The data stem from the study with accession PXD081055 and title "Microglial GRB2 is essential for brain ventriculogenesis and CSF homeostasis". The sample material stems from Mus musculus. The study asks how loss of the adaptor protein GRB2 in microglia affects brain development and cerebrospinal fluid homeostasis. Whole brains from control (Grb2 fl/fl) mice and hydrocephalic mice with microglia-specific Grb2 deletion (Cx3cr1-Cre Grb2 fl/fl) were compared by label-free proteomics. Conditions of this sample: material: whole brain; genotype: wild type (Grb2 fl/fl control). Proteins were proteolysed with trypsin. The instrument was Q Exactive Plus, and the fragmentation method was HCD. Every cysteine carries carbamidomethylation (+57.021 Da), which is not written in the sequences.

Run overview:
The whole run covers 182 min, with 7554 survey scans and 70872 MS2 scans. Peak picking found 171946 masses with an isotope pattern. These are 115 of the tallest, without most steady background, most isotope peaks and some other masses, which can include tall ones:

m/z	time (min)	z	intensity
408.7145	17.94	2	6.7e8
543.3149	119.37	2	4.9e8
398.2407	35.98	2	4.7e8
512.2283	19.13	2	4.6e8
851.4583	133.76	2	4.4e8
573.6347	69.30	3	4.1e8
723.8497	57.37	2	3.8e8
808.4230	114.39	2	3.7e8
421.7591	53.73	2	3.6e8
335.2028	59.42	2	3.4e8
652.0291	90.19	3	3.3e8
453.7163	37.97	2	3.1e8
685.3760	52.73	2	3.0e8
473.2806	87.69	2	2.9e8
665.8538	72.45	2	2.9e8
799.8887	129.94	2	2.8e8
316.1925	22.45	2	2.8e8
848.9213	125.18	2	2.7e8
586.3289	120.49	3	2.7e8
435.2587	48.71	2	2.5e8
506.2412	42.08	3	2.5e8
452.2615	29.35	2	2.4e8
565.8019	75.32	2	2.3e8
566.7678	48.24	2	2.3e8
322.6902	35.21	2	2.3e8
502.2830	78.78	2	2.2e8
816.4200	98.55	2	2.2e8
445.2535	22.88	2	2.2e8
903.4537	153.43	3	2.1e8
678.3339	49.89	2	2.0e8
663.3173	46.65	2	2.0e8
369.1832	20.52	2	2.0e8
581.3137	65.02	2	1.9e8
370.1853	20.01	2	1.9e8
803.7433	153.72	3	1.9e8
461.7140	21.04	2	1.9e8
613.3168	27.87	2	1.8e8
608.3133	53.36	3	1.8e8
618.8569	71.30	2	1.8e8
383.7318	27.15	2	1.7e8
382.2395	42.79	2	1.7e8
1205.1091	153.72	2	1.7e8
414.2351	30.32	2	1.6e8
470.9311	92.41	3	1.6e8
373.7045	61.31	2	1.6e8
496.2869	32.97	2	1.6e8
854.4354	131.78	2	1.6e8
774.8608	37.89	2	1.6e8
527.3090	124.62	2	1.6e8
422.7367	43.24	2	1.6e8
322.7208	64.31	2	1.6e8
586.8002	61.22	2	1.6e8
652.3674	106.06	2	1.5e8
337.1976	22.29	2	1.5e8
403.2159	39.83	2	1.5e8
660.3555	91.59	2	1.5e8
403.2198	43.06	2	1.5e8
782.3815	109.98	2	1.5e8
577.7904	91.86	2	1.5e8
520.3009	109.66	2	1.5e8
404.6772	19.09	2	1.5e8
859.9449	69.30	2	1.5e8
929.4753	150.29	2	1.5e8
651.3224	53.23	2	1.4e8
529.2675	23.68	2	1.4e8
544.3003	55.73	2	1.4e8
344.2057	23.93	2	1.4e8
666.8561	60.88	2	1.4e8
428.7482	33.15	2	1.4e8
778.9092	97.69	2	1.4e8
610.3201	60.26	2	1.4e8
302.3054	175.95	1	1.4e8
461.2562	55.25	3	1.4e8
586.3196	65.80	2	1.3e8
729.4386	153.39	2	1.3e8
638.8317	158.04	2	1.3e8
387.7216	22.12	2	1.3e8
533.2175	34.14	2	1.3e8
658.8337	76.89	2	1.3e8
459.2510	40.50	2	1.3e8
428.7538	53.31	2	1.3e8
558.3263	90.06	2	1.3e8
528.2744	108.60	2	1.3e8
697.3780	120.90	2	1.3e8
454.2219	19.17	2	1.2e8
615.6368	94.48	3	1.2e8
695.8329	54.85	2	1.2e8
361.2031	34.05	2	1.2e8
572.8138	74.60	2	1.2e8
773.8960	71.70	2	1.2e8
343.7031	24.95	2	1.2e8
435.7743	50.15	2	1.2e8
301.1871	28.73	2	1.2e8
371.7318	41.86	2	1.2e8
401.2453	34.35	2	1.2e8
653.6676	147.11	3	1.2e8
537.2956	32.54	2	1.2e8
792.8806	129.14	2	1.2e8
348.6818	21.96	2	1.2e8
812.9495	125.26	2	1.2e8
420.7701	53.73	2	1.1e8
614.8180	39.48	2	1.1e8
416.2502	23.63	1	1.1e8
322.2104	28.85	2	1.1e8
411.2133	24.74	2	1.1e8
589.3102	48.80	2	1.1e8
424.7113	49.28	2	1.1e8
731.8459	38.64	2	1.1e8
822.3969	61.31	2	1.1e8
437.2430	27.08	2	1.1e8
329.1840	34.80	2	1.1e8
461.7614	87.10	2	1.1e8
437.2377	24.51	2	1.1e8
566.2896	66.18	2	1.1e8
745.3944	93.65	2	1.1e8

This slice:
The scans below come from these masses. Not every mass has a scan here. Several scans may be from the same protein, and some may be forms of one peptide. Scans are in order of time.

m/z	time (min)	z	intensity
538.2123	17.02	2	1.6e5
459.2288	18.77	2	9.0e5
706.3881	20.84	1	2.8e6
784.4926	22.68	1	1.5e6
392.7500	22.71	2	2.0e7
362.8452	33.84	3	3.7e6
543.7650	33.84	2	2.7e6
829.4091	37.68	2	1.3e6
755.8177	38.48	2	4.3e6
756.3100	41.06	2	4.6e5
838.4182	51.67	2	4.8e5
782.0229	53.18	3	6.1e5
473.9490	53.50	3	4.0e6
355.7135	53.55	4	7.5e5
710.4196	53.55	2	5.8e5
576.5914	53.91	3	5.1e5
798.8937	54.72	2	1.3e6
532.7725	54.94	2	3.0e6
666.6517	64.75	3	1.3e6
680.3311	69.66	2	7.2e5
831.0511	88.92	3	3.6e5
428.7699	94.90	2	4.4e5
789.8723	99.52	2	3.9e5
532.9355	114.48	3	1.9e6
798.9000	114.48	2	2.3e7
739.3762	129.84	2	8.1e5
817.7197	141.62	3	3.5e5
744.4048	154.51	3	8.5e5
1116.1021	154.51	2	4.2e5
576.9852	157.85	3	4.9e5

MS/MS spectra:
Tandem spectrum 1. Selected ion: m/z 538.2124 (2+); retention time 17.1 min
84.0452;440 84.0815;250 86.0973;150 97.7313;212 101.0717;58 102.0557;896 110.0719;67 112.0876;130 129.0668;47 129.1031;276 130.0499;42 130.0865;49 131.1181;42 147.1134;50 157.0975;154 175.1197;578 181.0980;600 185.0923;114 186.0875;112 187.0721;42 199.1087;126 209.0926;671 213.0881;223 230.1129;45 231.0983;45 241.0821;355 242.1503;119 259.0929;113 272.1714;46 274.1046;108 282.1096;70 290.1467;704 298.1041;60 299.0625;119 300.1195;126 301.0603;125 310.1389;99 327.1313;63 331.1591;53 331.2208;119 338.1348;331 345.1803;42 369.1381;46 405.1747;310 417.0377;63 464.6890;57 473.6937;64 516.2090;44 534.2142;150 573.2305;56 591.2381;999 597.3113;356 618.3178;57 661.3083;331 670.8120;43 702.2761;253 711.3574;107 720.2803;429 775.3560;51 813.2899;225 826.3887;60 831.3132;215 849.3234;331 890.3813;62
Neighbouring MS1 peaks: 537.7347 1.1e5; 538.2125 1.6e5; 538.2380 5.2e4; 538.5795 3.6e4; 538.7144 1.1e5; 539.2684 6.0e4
Call: EPEEGEDDR
Confidence: firm
Protein: Heterogeneous nuclear ribonucleoproteins C1/C2 (Hnrnpc, Q9Z204)
Fragment ions: {"84.05": "Imm-E-H2O", "102.06": "a1", "112.09": "Imm-R-NH3", "175.12": "y1", "187.07": "internal-EG", "199.11": "a2", "209.09": "b2-H2O", "231.10": "internal-EE-CO", "241.08": "internal-EE-H2O", "259.09": "internal-EE", "290.15": "y2", "338.13": "b3-H2O", "405.17": "y3", "464.69": "y8-H2O^2", "473.69": "y8^2", "516.21": "y4-H2O", "534.21": "y4", "573.23": "y5-H2O", "591.24": "y5", "702.28": "y6-H2O", "720.28": "y6", "831.31": "y7-H2O", "849.32": "y7"}

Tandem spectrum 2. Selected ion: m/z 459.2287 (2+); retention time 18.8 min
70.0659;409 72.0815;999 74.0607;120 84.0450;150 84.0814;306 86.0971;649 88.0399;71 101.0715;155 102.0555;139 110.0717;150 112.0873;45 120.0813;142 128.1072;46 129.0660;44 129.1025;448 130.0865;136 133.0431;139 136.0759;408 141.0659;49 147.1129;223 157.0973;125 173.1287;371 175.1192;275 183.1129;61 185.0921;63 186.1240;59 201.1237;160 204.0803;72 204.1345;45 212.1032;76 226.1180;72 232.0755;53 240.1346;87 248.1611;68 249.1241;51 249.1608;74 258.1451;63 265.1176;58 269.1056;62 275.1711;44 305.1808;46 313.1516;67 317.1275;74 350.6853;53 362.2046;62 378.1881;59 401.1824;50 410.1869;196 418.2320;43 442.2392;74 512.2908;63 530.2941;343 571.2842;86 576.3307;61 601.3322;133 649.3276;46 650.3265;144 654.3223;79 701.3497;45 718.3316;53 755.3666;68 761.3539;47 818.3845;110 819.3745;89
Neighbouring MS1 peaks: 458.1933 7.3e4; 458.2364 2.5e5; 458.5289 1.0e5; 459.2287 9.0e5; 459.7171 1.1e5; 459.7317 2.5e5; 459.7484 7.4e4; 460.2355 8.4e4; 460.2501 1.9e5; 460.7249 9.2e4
Call: KAM[+15.9949]HEASK
Confidence: fair
Protein: Myc box-dependent-interacting protein 1 (Bin1, O08539), if the peptide is right
Fragment ions: {"84.05": "Imm-E-H2O", "84.08": "Imm-K-NH3", "102.06": "Imm-E", "110.07": "Imm-H", "129.10": "y1-H2O", "130.09": "y1-NH3", "147.11": "y1", "183.11": "b2-NH3", "305.18": "y3", "571.28": "y5", "654.32": "y6-CH4SO", "718.33": "y6"}

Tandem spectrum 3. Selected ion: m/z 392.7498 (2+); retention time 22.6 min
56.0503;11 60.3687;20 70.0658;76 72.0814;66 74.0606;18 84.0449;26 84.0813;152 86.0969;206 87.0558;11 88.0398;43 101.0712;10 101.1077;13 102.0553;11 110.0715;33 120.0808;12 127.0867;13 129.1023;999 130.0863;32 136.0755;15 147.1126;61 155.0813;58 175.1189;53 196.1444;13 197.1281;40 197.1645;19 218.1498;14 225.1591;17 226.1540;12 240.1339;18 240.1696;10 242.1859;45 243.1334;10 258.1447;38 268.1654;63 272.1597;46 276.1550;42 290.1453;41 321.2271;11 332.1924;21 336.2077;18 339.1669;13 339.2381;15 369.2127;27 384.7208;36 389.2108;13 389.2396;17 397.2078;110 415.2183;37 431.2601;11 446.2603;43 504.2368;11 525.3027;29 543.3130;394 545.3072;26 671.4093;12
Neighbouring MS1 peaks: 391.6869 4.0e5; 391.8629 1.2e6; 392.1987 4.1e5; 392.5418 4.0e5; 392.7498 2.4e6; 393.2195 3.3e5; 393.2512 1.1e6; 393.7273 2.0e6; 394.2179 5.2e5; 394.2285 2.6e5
Call: LKPGLEK
Confidence: firm
Protein: 2',3'-cyclic-nucleotide 3'-phosphodiesterase (Cnp, P16330)
Fragment ions: {"70.07": "Imm-P", "84.04": "Imm-E-H2O", "84.08": "Imm-K-NH3", "86.10": "Imm-L/I", "101.11": "Imm-K", "102.06": "Imm-E", "129.10": "y1-H2O", "130.09": "y1-NH3", "147.11": "y1", "225.16": "b2-NH3", "242.19": "b2", "258.14": "y2-H2O", "268.17": "internal-PGL", "272.16": "y5^2", "276.16": "y2", "321.23": "b3-H2O", "336.21": "y6^2", "339.24": "b3", "389.24": "y3", "397.21": "internal-PGLE", "446.26": "y4", "525.30": "y5-H2O", "543.31": "y5", "671.41": "y6"}

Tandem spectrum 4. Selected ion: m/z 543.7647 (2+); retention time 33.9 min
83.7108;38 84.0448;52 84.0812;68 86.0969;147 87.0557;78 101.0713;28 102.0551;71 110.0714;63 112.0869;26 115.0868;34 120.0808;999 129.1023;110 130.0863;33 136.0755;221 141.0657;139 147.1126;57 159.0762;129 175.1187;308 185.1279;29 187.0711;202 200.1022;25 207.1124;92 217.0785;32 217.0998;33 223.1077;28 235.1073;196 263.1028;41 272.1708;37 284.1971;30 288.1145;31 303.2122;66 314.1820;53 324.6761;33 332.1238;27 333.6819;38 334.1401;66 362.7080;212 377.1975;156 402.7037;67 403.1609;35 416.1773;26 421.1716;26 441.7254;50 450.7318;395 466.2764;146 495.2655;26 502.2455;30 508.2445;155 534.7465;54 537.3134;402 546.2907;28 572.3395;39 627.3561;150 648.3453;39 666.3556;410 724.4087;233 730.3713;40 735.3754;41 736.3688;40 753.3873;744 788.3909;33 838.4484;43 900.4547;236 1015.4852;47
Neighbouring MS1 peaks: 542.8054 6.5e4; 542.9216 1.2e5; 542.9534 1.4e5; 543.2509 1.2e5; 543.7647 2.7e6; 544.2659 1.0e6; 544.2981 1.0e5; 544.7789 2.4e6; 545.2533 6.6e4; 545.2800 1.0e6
Call: ADFSEAYKR
Confidence: firm
Protein: 2',3'-cyclic-nucleotide 3'-phosphodiesterase (Cnp, P16330)
Fragment ions: {"84.04": "Imm-E-H2O", "84.08": "Imm-K-NH3", "102.06": "Imm-E", "112.09": "Imm-R-NH3", "120.08": "Imm-F", "136.08": "Imm-Y", "159.08": "a2", "175.12": "y1", "187.07": "b2", "207.11": "internal-FS-CO", "235.11": "internal-FS", "263.10": "internal-DF", "303.21": "y2", "324.68": "y5-H2O^2", "333.68": "y5^2", "334.14": "b3", "377.20": "y6^2", "403.16": "b4-H2O", "421.17": "b4", "441.73": "y7-H2O^2", "450.73": "y7^2", "466.28": "y3", "508.24": "y8^2", "537.31": "y4", "648.35": "y5-H2O", "666.36": "y5", "735.38": "y6-H2O", "753.39": "y6", "900.45": "y7", "1015.49": "y8"}

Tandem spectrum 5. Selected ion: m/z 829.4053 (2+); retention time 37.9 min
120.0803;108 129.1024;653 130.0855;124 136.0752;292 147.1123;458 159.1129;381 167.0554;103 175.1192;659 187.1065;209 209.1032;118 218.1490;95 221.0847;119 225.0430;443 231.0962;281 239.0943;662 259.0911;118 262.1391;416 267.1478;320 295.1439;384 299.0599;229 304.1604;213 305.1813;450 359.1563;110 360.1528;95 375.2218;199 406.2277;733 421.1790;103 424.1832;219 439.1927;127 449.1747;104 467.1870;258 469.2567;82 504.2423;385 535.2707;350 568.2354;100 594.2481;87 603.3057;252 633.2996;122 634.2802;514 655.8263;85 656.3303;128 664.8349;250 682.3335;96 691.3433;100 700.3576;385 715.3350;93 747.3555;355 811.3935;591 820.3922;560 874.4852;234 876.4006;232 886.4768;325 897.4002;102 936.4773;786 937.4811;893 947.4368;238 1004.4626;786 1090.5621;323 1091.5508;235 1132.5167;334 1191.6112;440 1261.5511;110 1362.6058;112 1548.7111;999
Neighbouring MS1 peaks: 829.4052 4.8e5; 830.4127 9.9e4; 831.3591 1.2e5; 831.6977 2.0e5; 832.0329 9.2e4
Call: EEAHTTDLKEEIDK
Confidence: good
Protein: Cortactin-binding protein 2 (Cttnbp2, B9EJA2)
Fragment ions: {"129.10": "y1-H2O", "130.09": "y1-NH3", "147.11": "y1", "231.10": "a2", "259.09": "b2", "262.14": "y2", "375.22": "y3", "439.19": "a4", "449.17": "b4-H2O", "467.19": "b4", "504.24": "b9-H2O^2", "568.24": "b5", "633.30": "y5", "655.83": "y11-H2O^2", "656.33": "y11-NH3^2", "664.83": "y11^2", "691.34": "y12-H2O^2", "700.36": "y12^2", "820.39": "prec-H2O^2", "874.49": "y7", "897.40": "b8", "1090.56": "y9", "1191.61": "y10"}

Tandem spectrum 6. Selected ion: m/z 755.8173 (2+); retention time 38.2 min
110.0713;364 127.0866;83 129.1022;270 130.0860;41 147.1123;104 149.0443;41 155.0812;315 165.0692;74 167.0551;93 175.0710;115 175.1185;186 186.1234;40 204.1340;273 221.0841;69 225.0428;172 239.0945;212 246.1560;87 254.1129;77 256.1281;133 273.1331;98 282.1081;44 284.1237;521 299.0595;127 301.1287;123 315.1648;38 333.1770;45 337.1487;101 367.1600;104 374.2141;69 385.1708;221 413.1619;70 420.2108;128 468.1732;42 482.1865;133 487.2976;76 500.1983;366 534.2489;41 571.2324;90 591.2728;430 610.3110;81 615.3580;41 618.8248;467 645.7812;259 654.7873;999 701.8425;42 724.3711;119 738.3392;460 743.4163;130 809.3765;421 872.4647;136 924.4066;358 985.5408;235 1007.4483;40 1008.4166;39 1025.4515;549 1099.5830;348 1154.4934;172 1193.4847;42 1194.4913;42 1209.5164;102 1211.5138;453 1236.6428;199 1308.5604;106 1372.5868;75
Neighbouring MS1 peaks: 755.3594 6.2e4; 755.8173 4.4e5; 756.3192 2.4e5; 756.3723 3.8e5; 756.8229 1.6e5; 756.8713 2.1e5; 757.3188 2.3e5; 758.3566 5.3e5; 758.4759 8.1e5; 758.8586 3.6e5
Call: DSPGETDAFGNSEGK
Confidence: firm
Protein: Glutaminase kidney isoform, mitochondrial (Gls, D3Z7P3)
Fragment ions: {"127.09": "internal-PG-CO", "129.10": "y1-H2O", "130.09": "y1-NH3", "147.11": "y1", "155.08": "internal-PG", "175.07": "a2", "186.12": "y2-H2O", "204.13": "y2", "282.11": "b3-H2O", "284.12": "internal-PGE", "315.16": "y3-H2O", "333.18": "y3", "385.17": "internal-PGET", "420.21": "y4", "468.17": "b5-H2O", "500.20": "internal-PGETD", "534.25": "y5", "571.23": "internal-PGETDA", "591.27": "y6", "645.78": "y13-H2O^2", "654.79": "y13^2", "738.34": "y7", "809.38": "y8", "924.41": "y9", "1007.45": "y10-H2O", "1008.42": "y10-NH3", "1025.45": "y10", "1154.49": "y11", "1194.49": "y12-NH3", "1211.51": "y12", "1308.56": "y13"}

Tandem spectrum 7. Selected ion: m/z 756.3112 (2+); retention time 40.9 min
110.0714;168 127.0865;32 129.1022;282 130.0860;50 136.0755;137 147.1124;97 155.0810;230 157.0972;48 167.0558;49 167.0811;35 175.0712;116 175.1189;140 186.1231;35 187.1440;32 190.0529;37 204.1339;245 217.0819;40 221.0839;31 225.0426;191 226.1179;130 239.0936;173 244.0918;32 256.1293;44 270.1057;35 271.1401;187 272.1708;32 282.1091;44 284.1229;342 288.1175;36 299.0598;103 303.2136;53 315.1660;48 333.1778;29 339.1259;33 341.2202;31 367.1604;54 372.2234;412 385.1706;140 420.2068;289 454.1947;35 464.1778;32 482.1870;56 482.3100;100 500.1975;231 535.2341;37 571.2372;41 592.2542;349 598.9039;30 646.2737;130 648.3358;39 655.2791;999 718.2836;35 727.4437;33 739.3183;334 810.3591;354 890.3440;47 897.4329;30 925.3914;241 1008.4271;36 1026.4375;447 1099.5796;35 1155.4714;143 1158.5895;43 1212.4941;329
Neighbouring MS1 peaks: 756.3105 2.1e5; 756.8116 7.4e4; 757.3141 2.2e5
Relative to scan 6, this peptide measures about 0.99 Da heavier. Shared peaks include that scan's y1, y2, y3 and y4. Shifted by that mass: scan 6's y5 to 535.23, y6 to 592.25, y7 to 739.32, y8 to 810.36, y9 to 925.39.
Call: DSPGETDAFGN[+0.9840]SEGK
Confidence: firm
Protein: Glutaminase kidney isoform, mitochondrial (Gls, D3Z7P3)
Fragment ions: {"127.09": "internal-PG-CO", "129.10": "y1-H2O", "130.09": "y1-NH3", "147.11": "y1", "155.08": "internal-PG", "175.07": "a2", "186.12": "y2-H2O", "204.13": "y2", "217.08": "internal-TD", "270.11": "internal-GET-H2O", "282.11": "b3-H2O", "284.12": "internal-PGE", "288.12": "internal-GET", "315.17": "y3-H2O", "333.18": "y3", "339.13": "b4-H2O", "385.17": "internal-PGET", "420.21": "y4", "454.19": "y9-H2O^2", "500.20": "internal-PGETD", "535.23": "y5", "571.24": "internal-PGETDA", "592.25": "y6", "646.27": "y13-H2O^2", "655.28": "y13^2", "739.32": "y7", "810.36": "y8", "925.39": "y9", "1008.43": "y10-H2O", "1026.44": "y10", "1155.47": "y11", "1212.49": "y12"}

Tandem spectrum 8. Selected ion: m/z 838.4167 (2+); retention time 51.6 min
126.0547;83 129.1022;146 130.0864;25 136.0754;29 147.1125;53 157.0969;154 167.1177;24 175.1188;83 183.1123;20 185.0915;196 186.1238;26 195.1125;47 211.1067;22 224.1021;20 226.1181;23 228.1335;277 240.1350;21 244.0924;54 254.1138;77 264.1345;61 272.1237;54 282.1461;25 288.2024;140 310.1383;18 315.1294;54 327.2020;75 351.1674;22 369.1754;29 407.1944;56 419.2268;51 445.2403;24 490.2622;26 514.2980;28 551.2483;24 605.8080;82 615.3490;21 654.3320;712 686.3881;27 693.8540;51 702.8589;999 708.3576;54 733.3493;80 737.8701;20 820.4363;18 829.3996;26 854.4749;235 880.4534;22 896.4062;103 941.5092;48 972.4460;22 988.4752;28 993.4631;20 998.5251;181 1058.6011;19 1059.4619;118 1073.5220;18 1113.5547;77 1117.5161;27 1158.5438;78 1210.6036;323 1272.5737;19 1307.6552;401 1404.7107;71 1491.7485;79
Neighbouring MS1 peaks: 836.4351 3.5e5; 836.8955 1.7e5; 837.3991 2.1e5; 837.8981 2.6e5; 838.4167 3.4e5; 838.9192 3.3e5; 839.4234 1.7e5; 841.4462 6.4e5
Call: SPSPPPDGSPAATPEIR
Confidence: firm
Protein: Myc box-dependent-interacting protein 1 (Bin1, O08539)
Fragment ions: {"157.10": "a2", "167.12": "internal-PP-CO", "175.12": "y1", "185.09": "b2", "195.11": "internal-PP", "240.14": "internal-PAA", "254.11": "b3-H2O", "264.13": "internal-PSP-H2O", "272.12": "b3", "282.15": "internal-PSP", "288.20": "y2", "310.14": "internal-PPD", "351.17": "b4-H2O", "369.18": "b4", "407.19": "internal-PPPD", "419.23": "y8-NH3^2", "514.30": "y4", "551.25": "internal-PPPDGS", "605.81": "y12^2", "615.35": "y5", "654.33": "y13^2", "686.39": "y6", "693.85": "y14-H2O^2", "702.86": "y14^2", "737.87": "y15-NH3^2", "854.47": "y8", "941.51": "y9", "972.45": "b11-H2O", "998.53": "y10", "1113.55": "y11", "1210.60": "y12", "1307.66": "y13", "1404.71": "y14", "1491.75": "y15"}

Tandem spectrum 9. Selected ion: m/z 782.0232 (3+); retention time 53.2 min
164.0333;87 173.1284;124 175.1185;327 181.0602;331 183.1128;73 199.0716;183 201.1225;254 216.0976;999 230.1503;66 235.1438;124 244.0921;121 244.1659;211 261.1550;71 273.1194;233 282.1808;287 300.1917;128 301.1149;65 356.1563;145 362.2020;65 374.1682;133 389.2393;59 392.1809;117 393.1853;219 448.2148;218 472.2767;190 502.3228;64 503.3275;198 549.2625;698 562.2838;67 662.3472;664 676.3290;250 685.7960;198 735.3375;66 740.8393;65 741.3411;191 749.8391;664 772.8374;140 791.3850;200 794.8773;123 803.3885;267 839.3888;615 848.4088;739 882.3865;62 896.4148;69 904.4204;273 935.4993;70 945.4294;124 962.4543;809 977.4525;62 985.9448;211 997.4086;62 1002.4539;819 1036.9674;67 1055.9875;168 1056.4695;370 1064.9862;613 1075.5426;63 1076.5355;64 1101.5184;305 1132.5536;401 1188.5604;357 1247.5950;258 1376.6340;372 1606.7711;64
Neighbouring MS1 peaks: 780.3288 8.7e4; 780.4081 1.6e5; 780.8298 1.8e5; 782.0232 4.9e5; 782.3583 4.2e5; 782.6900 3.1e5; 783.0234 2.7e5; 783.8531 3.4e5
Call: no reliable match

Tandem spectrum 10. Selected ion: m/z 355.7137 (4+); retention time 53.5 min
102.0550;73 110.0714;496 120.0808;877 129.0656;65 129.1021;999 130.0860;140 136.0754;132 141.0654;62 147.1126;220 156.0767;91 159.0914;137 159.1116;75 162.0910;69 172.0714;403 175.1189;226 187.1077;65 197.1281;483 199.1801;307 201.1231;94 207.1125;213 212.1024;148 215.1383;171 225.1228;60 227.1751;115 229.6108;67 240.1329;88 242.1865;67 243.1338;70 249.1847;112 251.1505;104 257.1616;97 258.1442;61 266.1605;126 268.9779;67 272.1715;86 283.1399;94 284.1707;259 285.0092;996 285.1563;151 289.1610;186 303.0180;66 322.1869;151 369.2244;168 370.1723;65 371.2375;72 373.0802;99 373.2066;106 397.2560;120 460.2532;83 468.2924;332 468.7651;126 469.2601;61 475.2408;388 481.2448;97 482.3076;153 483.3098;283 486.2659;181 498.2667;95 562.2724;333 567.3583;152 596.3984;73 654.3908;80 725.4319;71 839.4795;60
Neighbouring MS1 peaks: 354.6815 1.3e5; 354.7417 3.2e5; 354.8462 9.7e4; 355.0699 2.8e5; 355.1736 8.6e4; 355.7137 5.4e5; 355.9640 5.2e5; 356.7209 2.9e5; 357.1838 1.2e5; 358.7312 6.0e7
Call: ELLKPNASVALHK
Confidence: firm
Protein: 26S proteasome regulatory subunit 6B (Psmc4, P54775)
Fragment ions: {"102.06": "a1", "110.07": "Imm-H", "129.10": "y1-H2O", "130.09": "y1-NH3", "147.11": "y1", "215.14": "a2", "225.12": "b2-H2O", "240.13": "internal-ASV-H2O", "243.13": "b2", "258.14": "internal-ASV", "266.16": "y2-H2O", "283.14": "internal-PNA", "284.17": "y2", "322.19": "internal-ALH", "370.17": "internal-PNAS", "397.26": "y3", "460.25": "y9-NH3^2", "468.29": "y4", "468.77": "y9^2", "567.36": "y5", "654.39": "y6", "725.43": "y7", "839.48": "y8"}

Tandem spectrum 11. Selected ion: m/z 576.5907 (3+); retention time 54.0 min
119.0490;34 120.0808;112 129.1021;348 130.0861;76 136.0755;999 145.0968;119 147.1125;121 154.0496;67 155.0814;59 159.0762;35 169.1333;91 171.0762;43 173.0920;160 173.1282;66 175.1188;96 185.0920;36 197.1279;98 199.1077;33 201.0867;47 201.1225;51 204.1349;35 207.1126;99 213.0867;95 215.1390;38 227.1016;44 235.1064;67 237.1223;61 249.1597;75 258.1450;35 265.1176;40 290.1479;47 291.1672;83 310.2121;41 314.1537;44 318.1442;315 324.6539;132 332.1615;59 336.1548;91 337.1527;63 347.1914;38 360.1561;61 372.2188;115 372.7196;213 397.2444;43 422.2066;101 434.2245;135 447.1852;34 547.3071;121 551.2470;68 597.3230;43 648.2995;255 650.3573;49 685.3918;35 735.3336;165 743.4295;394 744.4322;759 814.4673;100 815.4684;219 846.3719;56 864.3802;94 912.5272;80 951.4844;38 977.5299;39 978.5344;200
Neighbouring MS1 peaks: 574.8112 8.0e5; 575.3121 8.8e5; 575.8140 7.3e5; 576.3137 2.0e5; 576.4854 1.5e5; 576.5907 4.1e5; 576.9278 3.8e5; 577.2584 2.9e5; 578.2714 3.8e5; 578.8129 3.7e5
Call: MKPDFSSAESPEMSGK
Confidence: firm
Protein: Dehydrogenase/reductase SDR family member 1 (Dhrs1, Q99L04)
Fragment ions: {"120.08": "Imm-F", "129.10": "y1-H2O", "130.09": "y1-NH3", "147.11": "y1", "204.13": "y2", "291.17": "y3", "324.65": "y6^2", "422.21": "y4", "551.25": "y5", "648.30": "y6", "735.33": "y7", "846.37": "b8-H2O", "864.38": "b8"}

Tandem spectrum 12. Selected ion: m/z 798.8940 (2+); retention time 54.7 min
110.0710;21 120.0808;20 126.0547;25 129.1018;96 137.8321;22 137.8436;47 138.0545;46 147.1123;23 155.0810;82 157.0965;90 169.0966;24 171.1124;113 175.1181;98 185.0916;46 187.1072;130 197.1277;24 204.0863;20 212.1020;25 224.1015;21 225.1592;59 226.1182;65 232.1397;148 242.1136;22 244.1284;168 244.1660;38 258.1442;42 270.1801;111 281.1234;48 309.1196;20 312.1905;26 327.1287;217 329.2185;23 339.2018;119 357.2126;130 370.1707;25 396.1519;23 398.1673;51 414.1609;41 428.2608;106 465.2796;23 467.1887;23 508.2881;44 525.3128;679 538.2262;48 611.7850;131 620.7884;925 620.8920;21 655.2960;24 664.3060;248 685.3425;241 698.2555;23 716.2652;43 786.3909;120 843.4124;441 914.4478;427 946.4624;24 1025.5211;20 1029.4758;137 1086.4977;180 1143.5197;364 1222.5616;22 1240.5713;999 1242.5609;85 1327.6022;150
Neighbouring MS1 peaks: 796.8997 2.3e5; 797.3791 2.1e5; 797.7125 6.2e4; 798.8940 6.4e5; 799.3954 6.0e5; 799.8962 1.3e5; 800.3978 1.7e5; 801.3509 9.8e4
Call: LGVSPGGDAGTCPPVGR
Confidence: firm
Protein: Cortactin-binding protein 2 (Cttnbp2, B9EJA2)
Fragment ions: {"129.10": "internal-GV-CO", "155.08": "internal-PG", "157.10": "internal-GV", "169.10": "internal-VS-H2O", "171.11": "b2", "175.12": "y1", "185.09": "internal-SP", "187.11": "internal-VS", "197.13": "internal-PV", "212.10": "internal-PGG", "224.10": "internal-SPG-H2O", "226.12": "internal-GVS-H2O", "232.14": "y2", "242.11": "internal-SPG", "244.13": "internal-GVS", "270.18": "b3", "327.13": "internal-PGGD", "329.22": "a4", "339.20": "b4-H2O", "357.21": "b4", "398.17": "internal-PGGDA", "428.26": "y4", "508.29": "y5-NH3", "525.31": "y5", "611.79": "y13-H2O^2", "620.79": "y13^2", "655.30": "y14-H2O^2", "664.31": "y14^2", "685.34": "y6", "786.39": "y7", "843.41": "y8", "914.45": "y9", "1029.48": "y10", "1086.50": "y11", "1143.52": "y12", "1222.56": "y13-H2O", "1240.57": "y13", "1327.60": "y14"}

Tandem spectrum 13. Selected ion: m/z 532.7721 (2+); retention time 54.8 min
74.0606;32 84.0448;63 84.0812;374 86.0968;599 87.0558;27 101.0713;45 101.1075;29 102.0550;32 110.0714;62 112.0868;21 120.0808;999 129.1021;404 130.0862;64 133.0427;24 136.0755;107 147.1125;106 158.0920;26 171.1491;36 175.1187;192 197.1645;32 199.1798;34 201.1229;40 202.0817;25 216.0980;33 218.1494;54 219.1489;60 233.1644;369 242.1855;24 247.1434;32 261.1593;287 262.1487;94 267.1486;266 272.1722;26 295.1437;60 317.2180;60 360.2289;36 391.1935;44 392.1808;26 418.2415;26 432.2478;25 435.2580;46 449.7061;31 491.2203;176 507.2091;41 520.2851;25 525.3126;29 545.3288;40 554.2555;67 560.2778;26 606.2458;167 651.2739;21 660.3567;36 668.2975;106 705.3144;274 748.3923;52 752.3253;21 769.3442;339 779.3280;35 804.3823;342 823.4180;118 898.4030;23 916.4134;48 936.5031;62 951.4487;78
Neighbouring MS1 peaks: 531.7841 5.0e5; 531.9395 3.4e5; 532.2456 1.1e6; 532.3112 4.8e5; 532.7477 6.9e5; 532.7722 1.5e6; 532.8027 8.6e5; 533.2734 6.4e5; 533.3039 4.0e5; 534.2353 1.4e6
Call: none found
A peptide near this m/z would explain some peaks: KLYDIDVAK (2+, m/z 532.80): y1 147.11, y2 218.15, b2 242.19, y3 317.22, y4 432.25, y5 545.33, y6 660.36, b6 748.39, y7 823.42, y8 936.50

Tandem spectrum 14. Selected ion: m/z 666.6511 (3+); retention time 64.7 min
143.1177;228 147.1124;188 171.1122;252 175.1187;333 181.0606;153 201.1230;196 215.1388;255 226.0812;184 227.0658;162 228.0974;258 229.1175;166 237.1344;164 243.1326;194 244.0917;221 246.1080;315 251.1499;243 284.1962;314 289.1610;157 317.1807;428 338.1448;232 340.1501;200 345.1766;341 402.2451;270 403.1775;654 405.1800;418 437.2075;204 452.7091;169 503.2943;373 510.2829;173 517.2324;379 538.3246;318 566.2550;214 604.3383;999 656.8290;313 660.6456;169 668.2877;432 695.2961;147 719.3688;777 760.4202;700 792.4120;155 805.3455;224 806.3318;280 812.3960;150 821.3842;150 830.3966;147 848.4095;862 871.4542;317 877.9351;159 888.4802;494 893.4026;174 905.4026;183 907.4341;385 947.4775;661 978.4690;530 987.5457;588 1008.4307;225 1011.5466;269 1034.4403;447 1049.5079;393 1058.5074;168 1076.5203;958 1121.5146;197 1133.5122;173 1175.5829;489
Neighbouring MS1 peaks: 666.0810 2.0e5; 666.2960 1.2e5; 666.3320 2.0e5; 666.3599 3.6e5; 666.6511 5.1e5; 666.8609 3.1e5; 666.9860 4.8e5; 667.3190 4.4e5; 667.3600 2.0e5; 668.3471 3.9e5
Call: QDLEAEHVEVEDTTLNR
Confidence: firm
Protein: BolA-like protein 2 (Bola2, Q8BGS2)
Fragment ions: {"175.12": "y1", "201.12": "internal-DL-CO", "215.14": "internal-TL", "226.08": "b2-H2O", "227.07": "b2-NH3", "229.12": "internal-DL", "237.13": "internal-HV", "243.13": "internal-LE", "244.09": "b2", "289.16": "y2", "338.14": "internal-AEH", "340.15": "b3-NH3", "402.25": "y3", "403.18": "b7-H2O^2", "452.71": "b8-H2O^2", "503.29": "y4", "517.23": "b9-H2O^2", "604.34": "y5", "656.83": "y11^2", "660.65": "prec-H2O^3", "668.29": "b6-H2O", "719.37": "y6", "805.35": "b7-H2O", "806.33": "b7-NH3", "812.40": "y14-H2O^2", "821.38": "y14^2", "830.40": "y7-H2O", "848.41": "y7", "877.94": "y15^2", "905.40": "b8-NH3", "947.48": "y8", "1034.44": "b9-NH3", "1058.51": "y9-H2O", "1076.52": "y9", "1133.51": "b10-NH3", "1175.58": "y10"}

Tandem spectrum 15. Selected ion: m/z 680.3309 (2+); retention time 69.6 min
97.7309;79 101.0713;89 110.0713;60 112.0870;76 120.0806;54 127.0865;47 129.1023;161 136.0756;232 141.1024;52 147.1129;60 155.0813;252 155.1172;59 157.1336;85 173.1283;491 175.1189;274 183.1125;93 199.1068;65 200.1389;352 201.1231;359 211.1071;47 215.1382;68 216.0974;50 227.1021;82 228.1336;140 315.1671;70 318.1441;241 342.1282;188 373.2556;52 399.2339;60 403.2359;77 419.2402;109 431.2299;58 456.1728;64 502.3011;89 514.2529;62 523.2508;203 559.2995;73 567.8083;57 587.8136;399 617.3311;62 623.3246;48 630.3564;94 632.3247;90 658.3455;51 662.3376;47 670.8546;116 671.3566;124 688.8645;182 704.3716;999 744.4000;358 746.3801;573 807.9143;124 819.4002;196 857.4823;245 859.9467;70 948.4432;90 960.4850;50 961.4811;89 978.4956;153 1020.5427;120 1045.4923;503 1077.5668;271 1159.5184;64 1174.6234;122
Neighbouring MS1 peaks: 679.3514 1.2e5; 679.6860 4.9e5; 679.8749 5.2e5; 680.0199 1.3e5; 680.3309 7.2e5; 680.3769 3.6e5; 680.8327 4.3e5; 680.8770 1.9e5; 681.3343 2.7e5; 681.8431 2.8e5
Call: SLNPEDPSTPFR
Confidence: firm
Protein: Plexin-B1 (Plxnb1, Q8CJH3)
Fragment ions: {"112.09": "Imm-R-NH3", "120.08": "Imm-F", "173.13": "a2", "175.12": "y1", "183.11": "b2-H2O", "201.12": "b2", "315.17": "b3", "342.13": "internal-PED", "419.24": "y3", "456.17": "internal-NPED", "523.25": "y9^2", "704.37": "y6", "819.40": "y7", "948.44": "y8", "1045.49": "y9"}
Likely interfering peptide: LAPGYINQEVVR (2+, m/z 679.87): y3 373.26, y4 502.30, y5 630.36, y6 744.40, y7 857.48, y8 1020.54, y9 1077.57, y10 1174.62

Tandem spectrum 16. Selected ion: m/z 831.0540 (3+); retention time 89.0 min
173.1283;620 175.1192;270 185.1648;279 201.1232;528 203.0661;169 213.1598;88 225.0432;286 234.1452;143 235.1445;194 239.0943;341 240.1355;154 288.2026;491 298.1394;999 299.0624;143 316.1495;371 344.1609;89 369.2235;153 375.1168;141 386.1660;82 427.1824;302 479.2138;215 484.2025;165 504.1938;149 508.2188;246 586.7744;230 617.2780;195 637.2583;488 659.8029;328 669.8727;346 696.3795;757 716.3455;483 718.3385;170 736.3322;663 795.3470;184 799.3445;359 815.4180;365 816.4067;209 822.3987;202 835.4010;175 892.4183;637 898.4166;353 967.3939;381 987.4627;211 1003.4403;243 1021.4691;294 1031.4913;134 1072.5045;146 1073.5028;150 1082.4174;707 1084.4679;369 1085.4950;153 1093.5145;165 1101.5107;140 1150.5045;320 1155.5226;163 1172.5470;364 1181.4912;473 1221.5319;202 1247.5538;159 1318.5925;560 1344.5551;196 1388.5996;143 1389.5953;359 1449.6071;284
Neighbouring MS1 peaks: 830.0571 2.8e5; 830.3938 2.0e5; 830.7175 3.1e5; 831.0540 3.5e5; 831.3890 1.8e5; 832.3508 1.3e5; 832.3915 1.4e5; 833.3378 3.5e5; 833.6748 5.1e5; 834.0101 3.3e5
Call: CPVM[+15.9949]LVVGDNAPAEEGVVECNSK at M+1
Confidence: firm
Protein: Protein NDRG4 (Ndrg4, Q8BTG7)
Fragment ions: {"234.15": "y2", "240.14": "internal-APA", "298.14": "internal-PAE", "344.16": "internal-PVM[+15.9949]", "386.17": "internal-VGDN", "427.18": "internal-PAEE", "484.20": "internal-PAEEG", "504.19": "b4", "508.22": "y4", "617.28": "b5", "637.26": "y5", "659.80": "y12^2", "716.35": "b6", "736.33": "y6", "815.42": "b7", "835.40": "y7", "892.42": "y8", "987.46": "b9", "1003.44": "y9-H2O", "1021.47": "y9", "1084.47": "b10-NH3", "1101.51": "b10", "1150.50": "y10", "1155.52": "b11-NH3", "1172.55": "b11", "1221.53": "y11", "1318.59": "y12"}

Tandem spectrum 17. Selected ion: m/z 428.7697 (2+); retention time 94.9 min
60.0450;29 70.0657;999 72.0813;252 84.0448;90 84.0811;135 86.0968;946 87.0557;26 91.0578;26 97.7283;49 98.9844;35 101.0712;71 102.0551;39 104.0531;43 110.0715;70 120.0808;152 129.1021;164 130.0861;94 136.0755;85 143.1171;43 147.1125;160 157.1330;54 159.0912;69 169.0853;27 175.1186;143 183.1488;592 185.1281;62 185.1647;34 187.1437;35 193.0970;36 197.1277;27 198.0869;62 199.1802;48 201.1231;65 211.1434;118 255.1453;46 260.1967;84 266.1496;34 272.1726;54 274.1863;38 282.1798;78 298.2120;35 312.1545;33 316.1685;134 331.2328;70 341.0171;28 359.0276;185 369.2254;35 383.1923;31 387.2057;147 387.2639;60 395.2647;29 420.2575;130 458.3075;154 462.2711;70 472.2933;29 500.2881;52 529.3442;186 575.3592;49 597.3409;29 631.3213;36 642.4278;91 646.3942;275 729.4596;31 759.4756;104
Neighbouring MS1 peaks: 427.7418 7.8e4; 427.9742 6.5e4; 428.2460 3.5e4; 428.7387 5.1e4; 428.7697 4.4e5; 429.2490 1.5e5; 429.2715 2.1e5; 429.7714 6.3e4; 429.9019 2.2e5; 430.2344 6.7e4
Call: PIALMALK
Confidence: firm
Protein: Guanylate cyclase soluble subunit alpha-2 (Gucy1a2, F8VQK3)
Fragment ions: {"70.07": "Imm-P", "84.08": "Imm-K-NH3", "86.10": "Imm-L/I", "104.05": "Imm-M", "129.10": "y1-H2O", "130.09": "y1-NH3", "147.11": "y1", "157.13": "internal-IA-CO", "183.15": "a2", "185.13": "internal-IA", "211.14": "b2", "260.20": "y2", "282.18": "b3", "298.21": "internal-IAL", "316.17": "internal-ALM", "331.23": "y3", "387.21": "internal-ALMA", "395.26": "b4", "420.26": "prec-NH3^2", "462.27": "y4", "575.36": "y5", "597.34": "b6", "646.39": "y6", "759.48": "y7"}

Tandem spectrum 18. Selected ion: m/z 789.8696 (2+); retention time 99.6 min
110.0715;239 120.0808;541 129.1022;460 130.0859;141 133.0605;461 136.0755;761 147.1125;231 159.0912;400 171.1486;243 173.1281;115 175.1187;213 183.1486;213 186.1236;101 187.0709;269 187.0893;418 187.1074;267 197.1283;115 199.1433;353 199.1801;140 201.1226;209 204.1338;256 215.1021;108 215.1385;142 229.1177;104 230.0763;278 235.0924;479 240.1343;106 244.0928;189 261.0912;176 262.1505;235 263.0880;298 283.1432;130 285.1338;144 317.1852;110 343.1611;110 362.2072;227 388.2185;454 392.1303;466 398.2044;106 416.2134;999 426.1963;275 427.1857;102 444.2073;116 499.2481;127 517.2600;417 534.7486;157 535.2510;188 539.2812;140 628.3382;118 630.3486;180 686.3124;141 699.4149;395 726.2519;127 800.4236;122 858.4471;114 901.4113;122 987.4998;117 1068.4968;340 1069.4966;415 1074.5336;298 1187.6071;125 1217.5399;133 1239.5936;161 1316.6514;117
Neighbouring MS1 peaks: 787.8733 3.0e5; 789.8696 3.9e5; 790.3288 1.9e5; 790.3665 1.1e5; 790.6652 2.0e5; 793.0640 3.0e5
Call: MMELSEEVLTPDGK
Confidence: firm
Protein: Guanylate cyclase soluble subunit alpha-2 (Gucy1a2, F8VQK3)
Fragment ions: {"129.10": "y1-H2O", "130.09": "y1-NH3", "147.11": "y1", "186.12": "y2-H2O", "187.11": "y2-NH3", "204.13": "y2", "235.09": "a2", "263.09": "b2", "392.13": "b3", "398.20": "y4-H2O", "416.21": "y4", "499.25": "y5-H2O", "517.26": "y5", "630.35": "y6", "858.45": "y8", "987.50": "y9", "1074.53": "y10", "1187.61": "y11", "1316.65": "y12"}

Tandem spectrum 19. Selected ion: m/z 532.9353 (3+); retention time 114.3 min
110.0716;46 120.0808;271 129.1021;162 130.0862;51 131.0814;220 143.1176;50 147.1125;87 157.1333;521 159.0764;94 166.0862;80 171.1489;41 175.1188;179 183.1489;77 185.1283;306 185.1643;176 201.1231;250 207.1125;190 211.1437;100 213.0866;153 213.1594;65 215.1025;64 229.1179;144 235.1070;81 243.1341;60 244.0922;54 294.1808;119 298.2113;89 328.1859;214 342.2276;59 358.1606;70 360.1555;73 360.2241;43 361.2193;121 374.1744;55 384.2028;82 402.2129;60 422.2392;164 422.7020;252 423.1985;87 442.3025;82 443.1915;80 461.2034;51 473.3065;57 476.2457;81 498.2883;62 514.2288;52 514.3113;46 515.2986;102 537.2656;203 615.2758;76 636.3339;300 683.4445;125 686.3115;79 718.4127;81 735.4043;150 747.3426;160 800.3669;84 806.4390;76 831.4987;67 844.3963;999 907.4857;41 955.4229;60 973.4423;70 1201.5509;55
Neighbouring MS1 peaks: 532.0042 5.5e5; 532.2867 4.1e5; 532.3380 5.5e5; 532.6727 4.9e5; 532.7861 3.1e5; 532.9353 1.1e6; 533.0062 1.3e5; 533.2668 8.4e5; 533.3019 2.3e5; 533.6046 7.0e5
Call: SAPDFTATAVVDGAFK
Confidence: firm
Protein: Peroxiredoxin-2 (Prdx2, Q61171)
Fragment ions: {"120.08": "Imm-F", "129.10": "y1-H2O", "130.09": "y1-NH3", "131.08": "a2", "147.11": "y1", "159.08": "b2", "244.09": "internal-DGA", "294.18": "y2", "360.16": "internal-PDF", "422.24": "y4", "461.20": "internal-PDFT", "537.27": "y5", "636.33": "y6", "735.40": "y7", "806.44": "y8", "907.49": "y9"}

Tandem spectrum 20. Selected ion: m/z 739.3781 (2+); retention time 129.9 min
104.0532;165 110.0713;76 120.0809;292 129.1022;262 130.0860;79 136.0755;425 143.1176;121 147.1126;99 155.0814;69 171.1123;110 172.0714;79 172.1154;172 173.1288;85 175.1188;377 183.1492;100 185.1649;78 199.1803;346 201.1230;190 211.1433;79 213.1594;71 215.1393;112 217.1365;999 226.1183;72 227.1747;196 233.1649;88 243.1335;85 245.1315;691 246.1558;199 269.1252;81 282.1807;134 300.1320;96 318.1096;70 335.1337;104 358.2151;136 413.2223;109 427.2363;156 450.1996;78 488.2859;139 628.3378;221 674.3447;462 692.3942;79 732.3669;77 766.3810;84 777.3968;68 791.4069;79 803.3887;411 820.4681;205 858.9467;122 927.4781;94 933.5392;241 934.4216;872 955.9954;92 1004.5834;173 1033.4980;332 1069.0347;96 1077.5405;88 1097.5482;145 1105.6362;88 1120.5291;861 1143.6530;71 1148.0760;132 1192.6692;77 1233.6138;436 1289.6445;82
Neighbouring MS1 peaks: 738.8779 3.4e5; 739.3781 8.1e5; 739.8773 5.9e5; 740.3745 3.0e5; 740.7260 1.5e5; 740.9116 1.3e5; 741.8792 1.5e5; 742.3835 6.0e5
Call: MLLSVMEGELEAR
Confidence: good
Protein: Cortactin-binding protein 2 (Cttnbp2, B9EJA2)
Fragment ions: {"104.05": "Imm-M", "173.13": "internal-LS-CO", "175.12": "y1", "199.18": "internal-LL-CO", "201.12": "internal-LS", "215.14": "internal-EL-CO", "217.14": "a2", "227.17": "internal-LL", "243.13": "internal-EL", "245.13": "b2", "246.16": "y2", "318.11": "internal-MEG", "358.22": "b3", "427.24": "b4-H2O", "488.29": "y4", "674.34": "y6", "803.39": "y7", "934.42": "y8", "1033.50": "y9", "1120.53": "y10", "1233.61": "y11"}

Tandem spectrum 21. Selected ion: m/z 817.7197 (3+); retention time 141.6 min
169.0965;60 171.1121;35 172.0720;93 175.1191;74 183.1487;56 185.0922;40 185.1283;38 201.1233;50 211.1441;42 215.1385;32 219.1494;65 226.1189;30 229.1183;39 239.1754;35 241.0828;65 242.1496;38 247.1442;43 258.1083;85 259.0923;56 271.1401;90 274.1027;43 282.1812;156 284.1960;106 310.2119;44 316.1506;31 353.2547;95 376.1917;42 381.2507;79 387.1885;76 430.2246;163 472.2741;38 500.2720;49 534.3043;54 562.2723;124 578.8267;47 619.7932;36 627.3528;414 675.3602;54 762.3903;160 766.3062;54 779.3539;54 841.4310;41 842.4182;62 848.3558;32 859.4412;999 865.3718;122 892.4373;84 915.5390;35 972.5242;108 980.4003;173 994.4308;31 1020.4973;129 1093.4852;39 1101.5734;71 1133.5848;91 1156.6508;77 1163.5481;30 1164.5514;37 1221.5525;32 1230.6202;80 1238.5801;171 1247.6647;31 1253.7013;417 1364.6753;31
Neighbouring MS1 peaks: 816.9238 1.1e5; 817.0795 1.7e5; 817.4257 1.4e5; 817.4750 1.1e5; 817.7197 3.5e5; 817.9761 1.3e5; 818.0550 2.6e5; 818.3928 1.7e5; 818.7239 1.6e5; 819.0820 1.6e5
Call: VFEEM[+15.9949]NVDLQEELPSLWNSR
Confidence: firm
Protein: Myc box-dependent-interacting protein 1 (Bin1, O08539)
Fragment ions: {"175.12": "y1", "183.15": "internal-LP-CO", "185.09": "internal-PS", "201.12": "internal-SL", "211.14": "internal-LP", "219.15": "a2", "229.12": "internal-DL", "241.08": "internal-EE-H2O", "242.15": "internal-LQ", "247.14": "b2", "258.11": "internal-QE", "259.09": "internal-EE", "376.19": "b3", "430.22": "y7^2", "562.27": "y4", "675.36": "y5", "762.39": "y6", "766.31": "b6", "841.43": "y7-H2O", "842.42": "y7-NH3", "848.36": "b7-NH3", "859.44": "y7", "865.37": "b7", "972.52": "y8", "980.40": "b8", "1093.49": "b9", "1101.57": "y9", "1221.55": "b10", "1230.62": "y10"}

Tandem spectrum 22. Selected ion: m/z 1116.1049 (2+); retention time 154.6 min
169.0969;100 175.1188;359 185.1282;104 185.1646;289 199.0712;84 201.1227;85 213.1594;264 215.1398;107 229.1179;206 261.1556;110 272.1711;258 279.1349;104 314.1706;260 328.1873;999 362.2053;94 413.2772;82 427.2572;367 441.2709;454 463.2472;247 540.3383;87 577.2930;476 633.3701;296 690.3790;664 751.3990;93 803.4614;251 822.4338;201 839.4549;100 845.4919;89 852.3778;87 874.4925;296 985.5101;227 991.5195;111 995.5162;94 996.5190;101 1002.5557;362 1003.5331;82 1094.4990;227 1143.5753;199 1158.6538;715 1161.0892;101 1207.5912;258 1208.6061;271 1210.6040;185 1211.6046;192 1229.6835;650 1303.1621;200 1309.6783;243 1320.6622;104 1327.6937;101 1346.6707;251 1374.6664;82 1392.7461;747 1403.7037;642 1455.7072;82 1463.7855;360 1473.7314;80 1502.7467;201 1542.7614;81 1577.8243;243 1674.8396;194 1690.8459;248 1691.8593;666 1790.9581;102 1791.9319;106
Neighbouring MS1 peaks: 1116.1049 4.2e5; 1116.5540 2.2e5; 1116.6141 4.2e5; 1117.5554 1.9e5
Call: LDVLVNNAYAGVQAILNTTNK
Confidence: firm
Protein: Dehydrogenase/reductase SDR family member 1 (Dhrs1, Q99L04)
Fragment ions: {"185.13": "internal-AI", "185.16": "internal-VL-CO", "201.12": "a2", "213.16": "internal-VL", "229.12": "b2", "261.16": "y2", "328.19": "b3", "362.21": "y3", "413.28": "a4", "427.26": "internal-DVLV", "441.27": "b4", "463.25": "y4", "540.34": "b5", "577.29": "y5", "690.38": "y6", "751.40": "b7-NH3", "803.46": "y7", "822.43": "b8-NH3", "839.45": "b8", "874.49": "y8", "1002.56": "y9", "1158.65": "y11", "1229.68": "y12", "1392.75": "y13", "1463.79": "y14", "1577.82": "y15", "1674.84": "y16-NH3", "1691.86": "y16"}

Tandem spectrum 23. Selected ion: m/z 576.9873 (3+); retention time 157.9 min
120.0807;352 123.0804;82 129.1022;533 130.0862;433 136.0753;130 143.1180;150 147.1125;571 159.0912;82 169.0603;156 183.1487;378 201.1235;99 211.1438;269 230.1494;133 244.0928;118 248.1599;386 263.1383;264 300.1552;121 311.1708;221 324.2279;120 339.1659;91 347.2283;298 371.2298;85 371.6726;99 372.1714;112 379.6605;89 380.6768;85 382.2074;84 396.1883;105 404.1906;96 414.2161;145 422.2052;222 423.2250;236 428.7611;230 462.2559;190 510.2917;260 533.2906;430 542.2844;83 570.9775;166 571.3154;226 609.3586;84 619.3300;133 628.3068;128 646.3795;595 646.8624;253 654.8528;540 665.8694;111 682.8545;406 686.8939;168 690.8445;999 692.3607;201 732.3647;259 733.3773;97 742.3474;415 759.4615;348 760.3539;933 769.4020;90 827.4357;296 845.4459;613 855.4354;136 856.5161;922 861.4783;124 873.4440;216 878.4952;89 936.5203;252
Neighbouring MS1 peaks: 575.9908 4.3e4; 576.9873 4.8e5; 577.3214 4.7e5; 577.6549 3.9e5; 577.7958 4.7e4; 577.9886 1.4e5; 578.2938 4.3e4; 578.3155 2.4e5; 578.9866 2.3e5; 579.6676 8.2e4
Call: none found

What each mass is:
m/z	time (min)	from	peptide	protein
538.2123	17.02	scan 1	EPEEGEDDR	Hnrnpc
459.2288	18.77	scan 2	KAM[+15.9949]HEASK (uncertain)	Bin1, if the peptide is right
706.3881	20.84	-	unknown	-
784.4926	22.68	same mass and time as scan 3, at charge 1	LKPGLEK	Cnp
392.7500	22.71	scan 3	LKPGLEK	Cnp
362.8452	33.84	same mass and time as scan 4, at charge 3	ADFSEAYKR	Cnp
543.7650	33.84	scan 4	ADFSEAYKR	Cnp
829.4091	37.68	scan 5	EEAHTTDLKEEIDK	Cttnbp2
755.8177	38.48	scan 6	DSPGETDAFGNSEGK	Gls
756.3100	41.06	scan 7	DSPGETDAFGN[+0.9840]SEGK	Gls
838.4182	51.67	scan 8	SPSPPPDGSPAATPEIR	Bin1
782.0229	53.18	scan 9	unknown	-
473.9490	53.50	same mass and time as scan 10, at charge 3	ELLKPNASVALHK	Psmc4
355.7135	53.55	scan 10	ELLKPNASVALHK	Psmc4
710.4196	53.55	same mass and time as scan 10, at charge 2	ELLKPNASVALHK	Psmc4
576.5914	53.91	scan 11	MKPDFSSAESPEMSGK	Dhrs1
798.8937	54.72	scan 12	LGVSPGGDAGTCPPVGR	Cttnbp2
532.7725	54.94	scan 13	unknown	-
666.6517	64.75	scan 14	QDLEAEHVEVEDTTLNR	Bola2
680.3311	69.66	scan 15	SLNPEDPSTPFR	Plxnb1
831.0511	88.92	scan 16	CPVM[+15.9949]LVVGDNAPAEEGVVECNSK at M+1	Ndrg4
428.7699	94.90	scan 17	PIALMALK	Gucy1a2
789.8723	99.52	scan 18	MMELSEEVLTPDGK	Gucy1a2
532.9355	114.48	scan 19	SAPDFTATAVVDGAFK	Prdx2
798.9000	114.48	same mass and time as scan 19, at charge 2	SAPDFTATAVVDGAFK	Prdx2
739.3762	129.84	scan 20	MLLSVMEGELEAR	Cttnbp2
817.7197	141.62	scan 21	VFEEM[+15.9949]NVDLQEELPSLWNSR	Bin1
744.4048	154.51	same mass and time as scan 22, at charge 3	LDVLVNNAYAGVQAILNTTNK	Dhrs1
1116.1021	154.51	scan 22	LDVLVNNAYAGVQAILNTTNK	Dhrs1
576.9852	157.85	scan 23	unknown	-

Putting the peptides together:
- Scans 3 and 4: 2 peptides of 2',3'-cyclic-nucleotide 3'-phosphodiesterase (Cnp, P16330). These scans cover residues 94-102 and 176-182 of its 420 residues.
- Scans 5, 12 and 20: 3 peptides of Cortactin-binding protein 2 (Cttnbp2, B9EJA2). These scans cover residues 43-55, 247-260 and 507-523 of its 1648 residues.
- Scans 8 and 21: 2 peptides of Myc box-dependent-interacting protein 1 (Bin1, O08539). These scans cover residues 215-234 and 296-312 of its 588 residues. Scan 2 may belong here too.
- Scans 11 and 22: 2 peptides of Dehydrogenase/reductase SDR family member 1 (Dhrs1, Q99L04). These scans cover residues 86-106 and 219-234 of its 313 residues.
- Scans 17 and 18: 2 peptides of Guanylate cyclase soluble subunit alpha-2 (Gucy1a2, F8VQK3). These scans cover residues 586-607 of its 730 residues.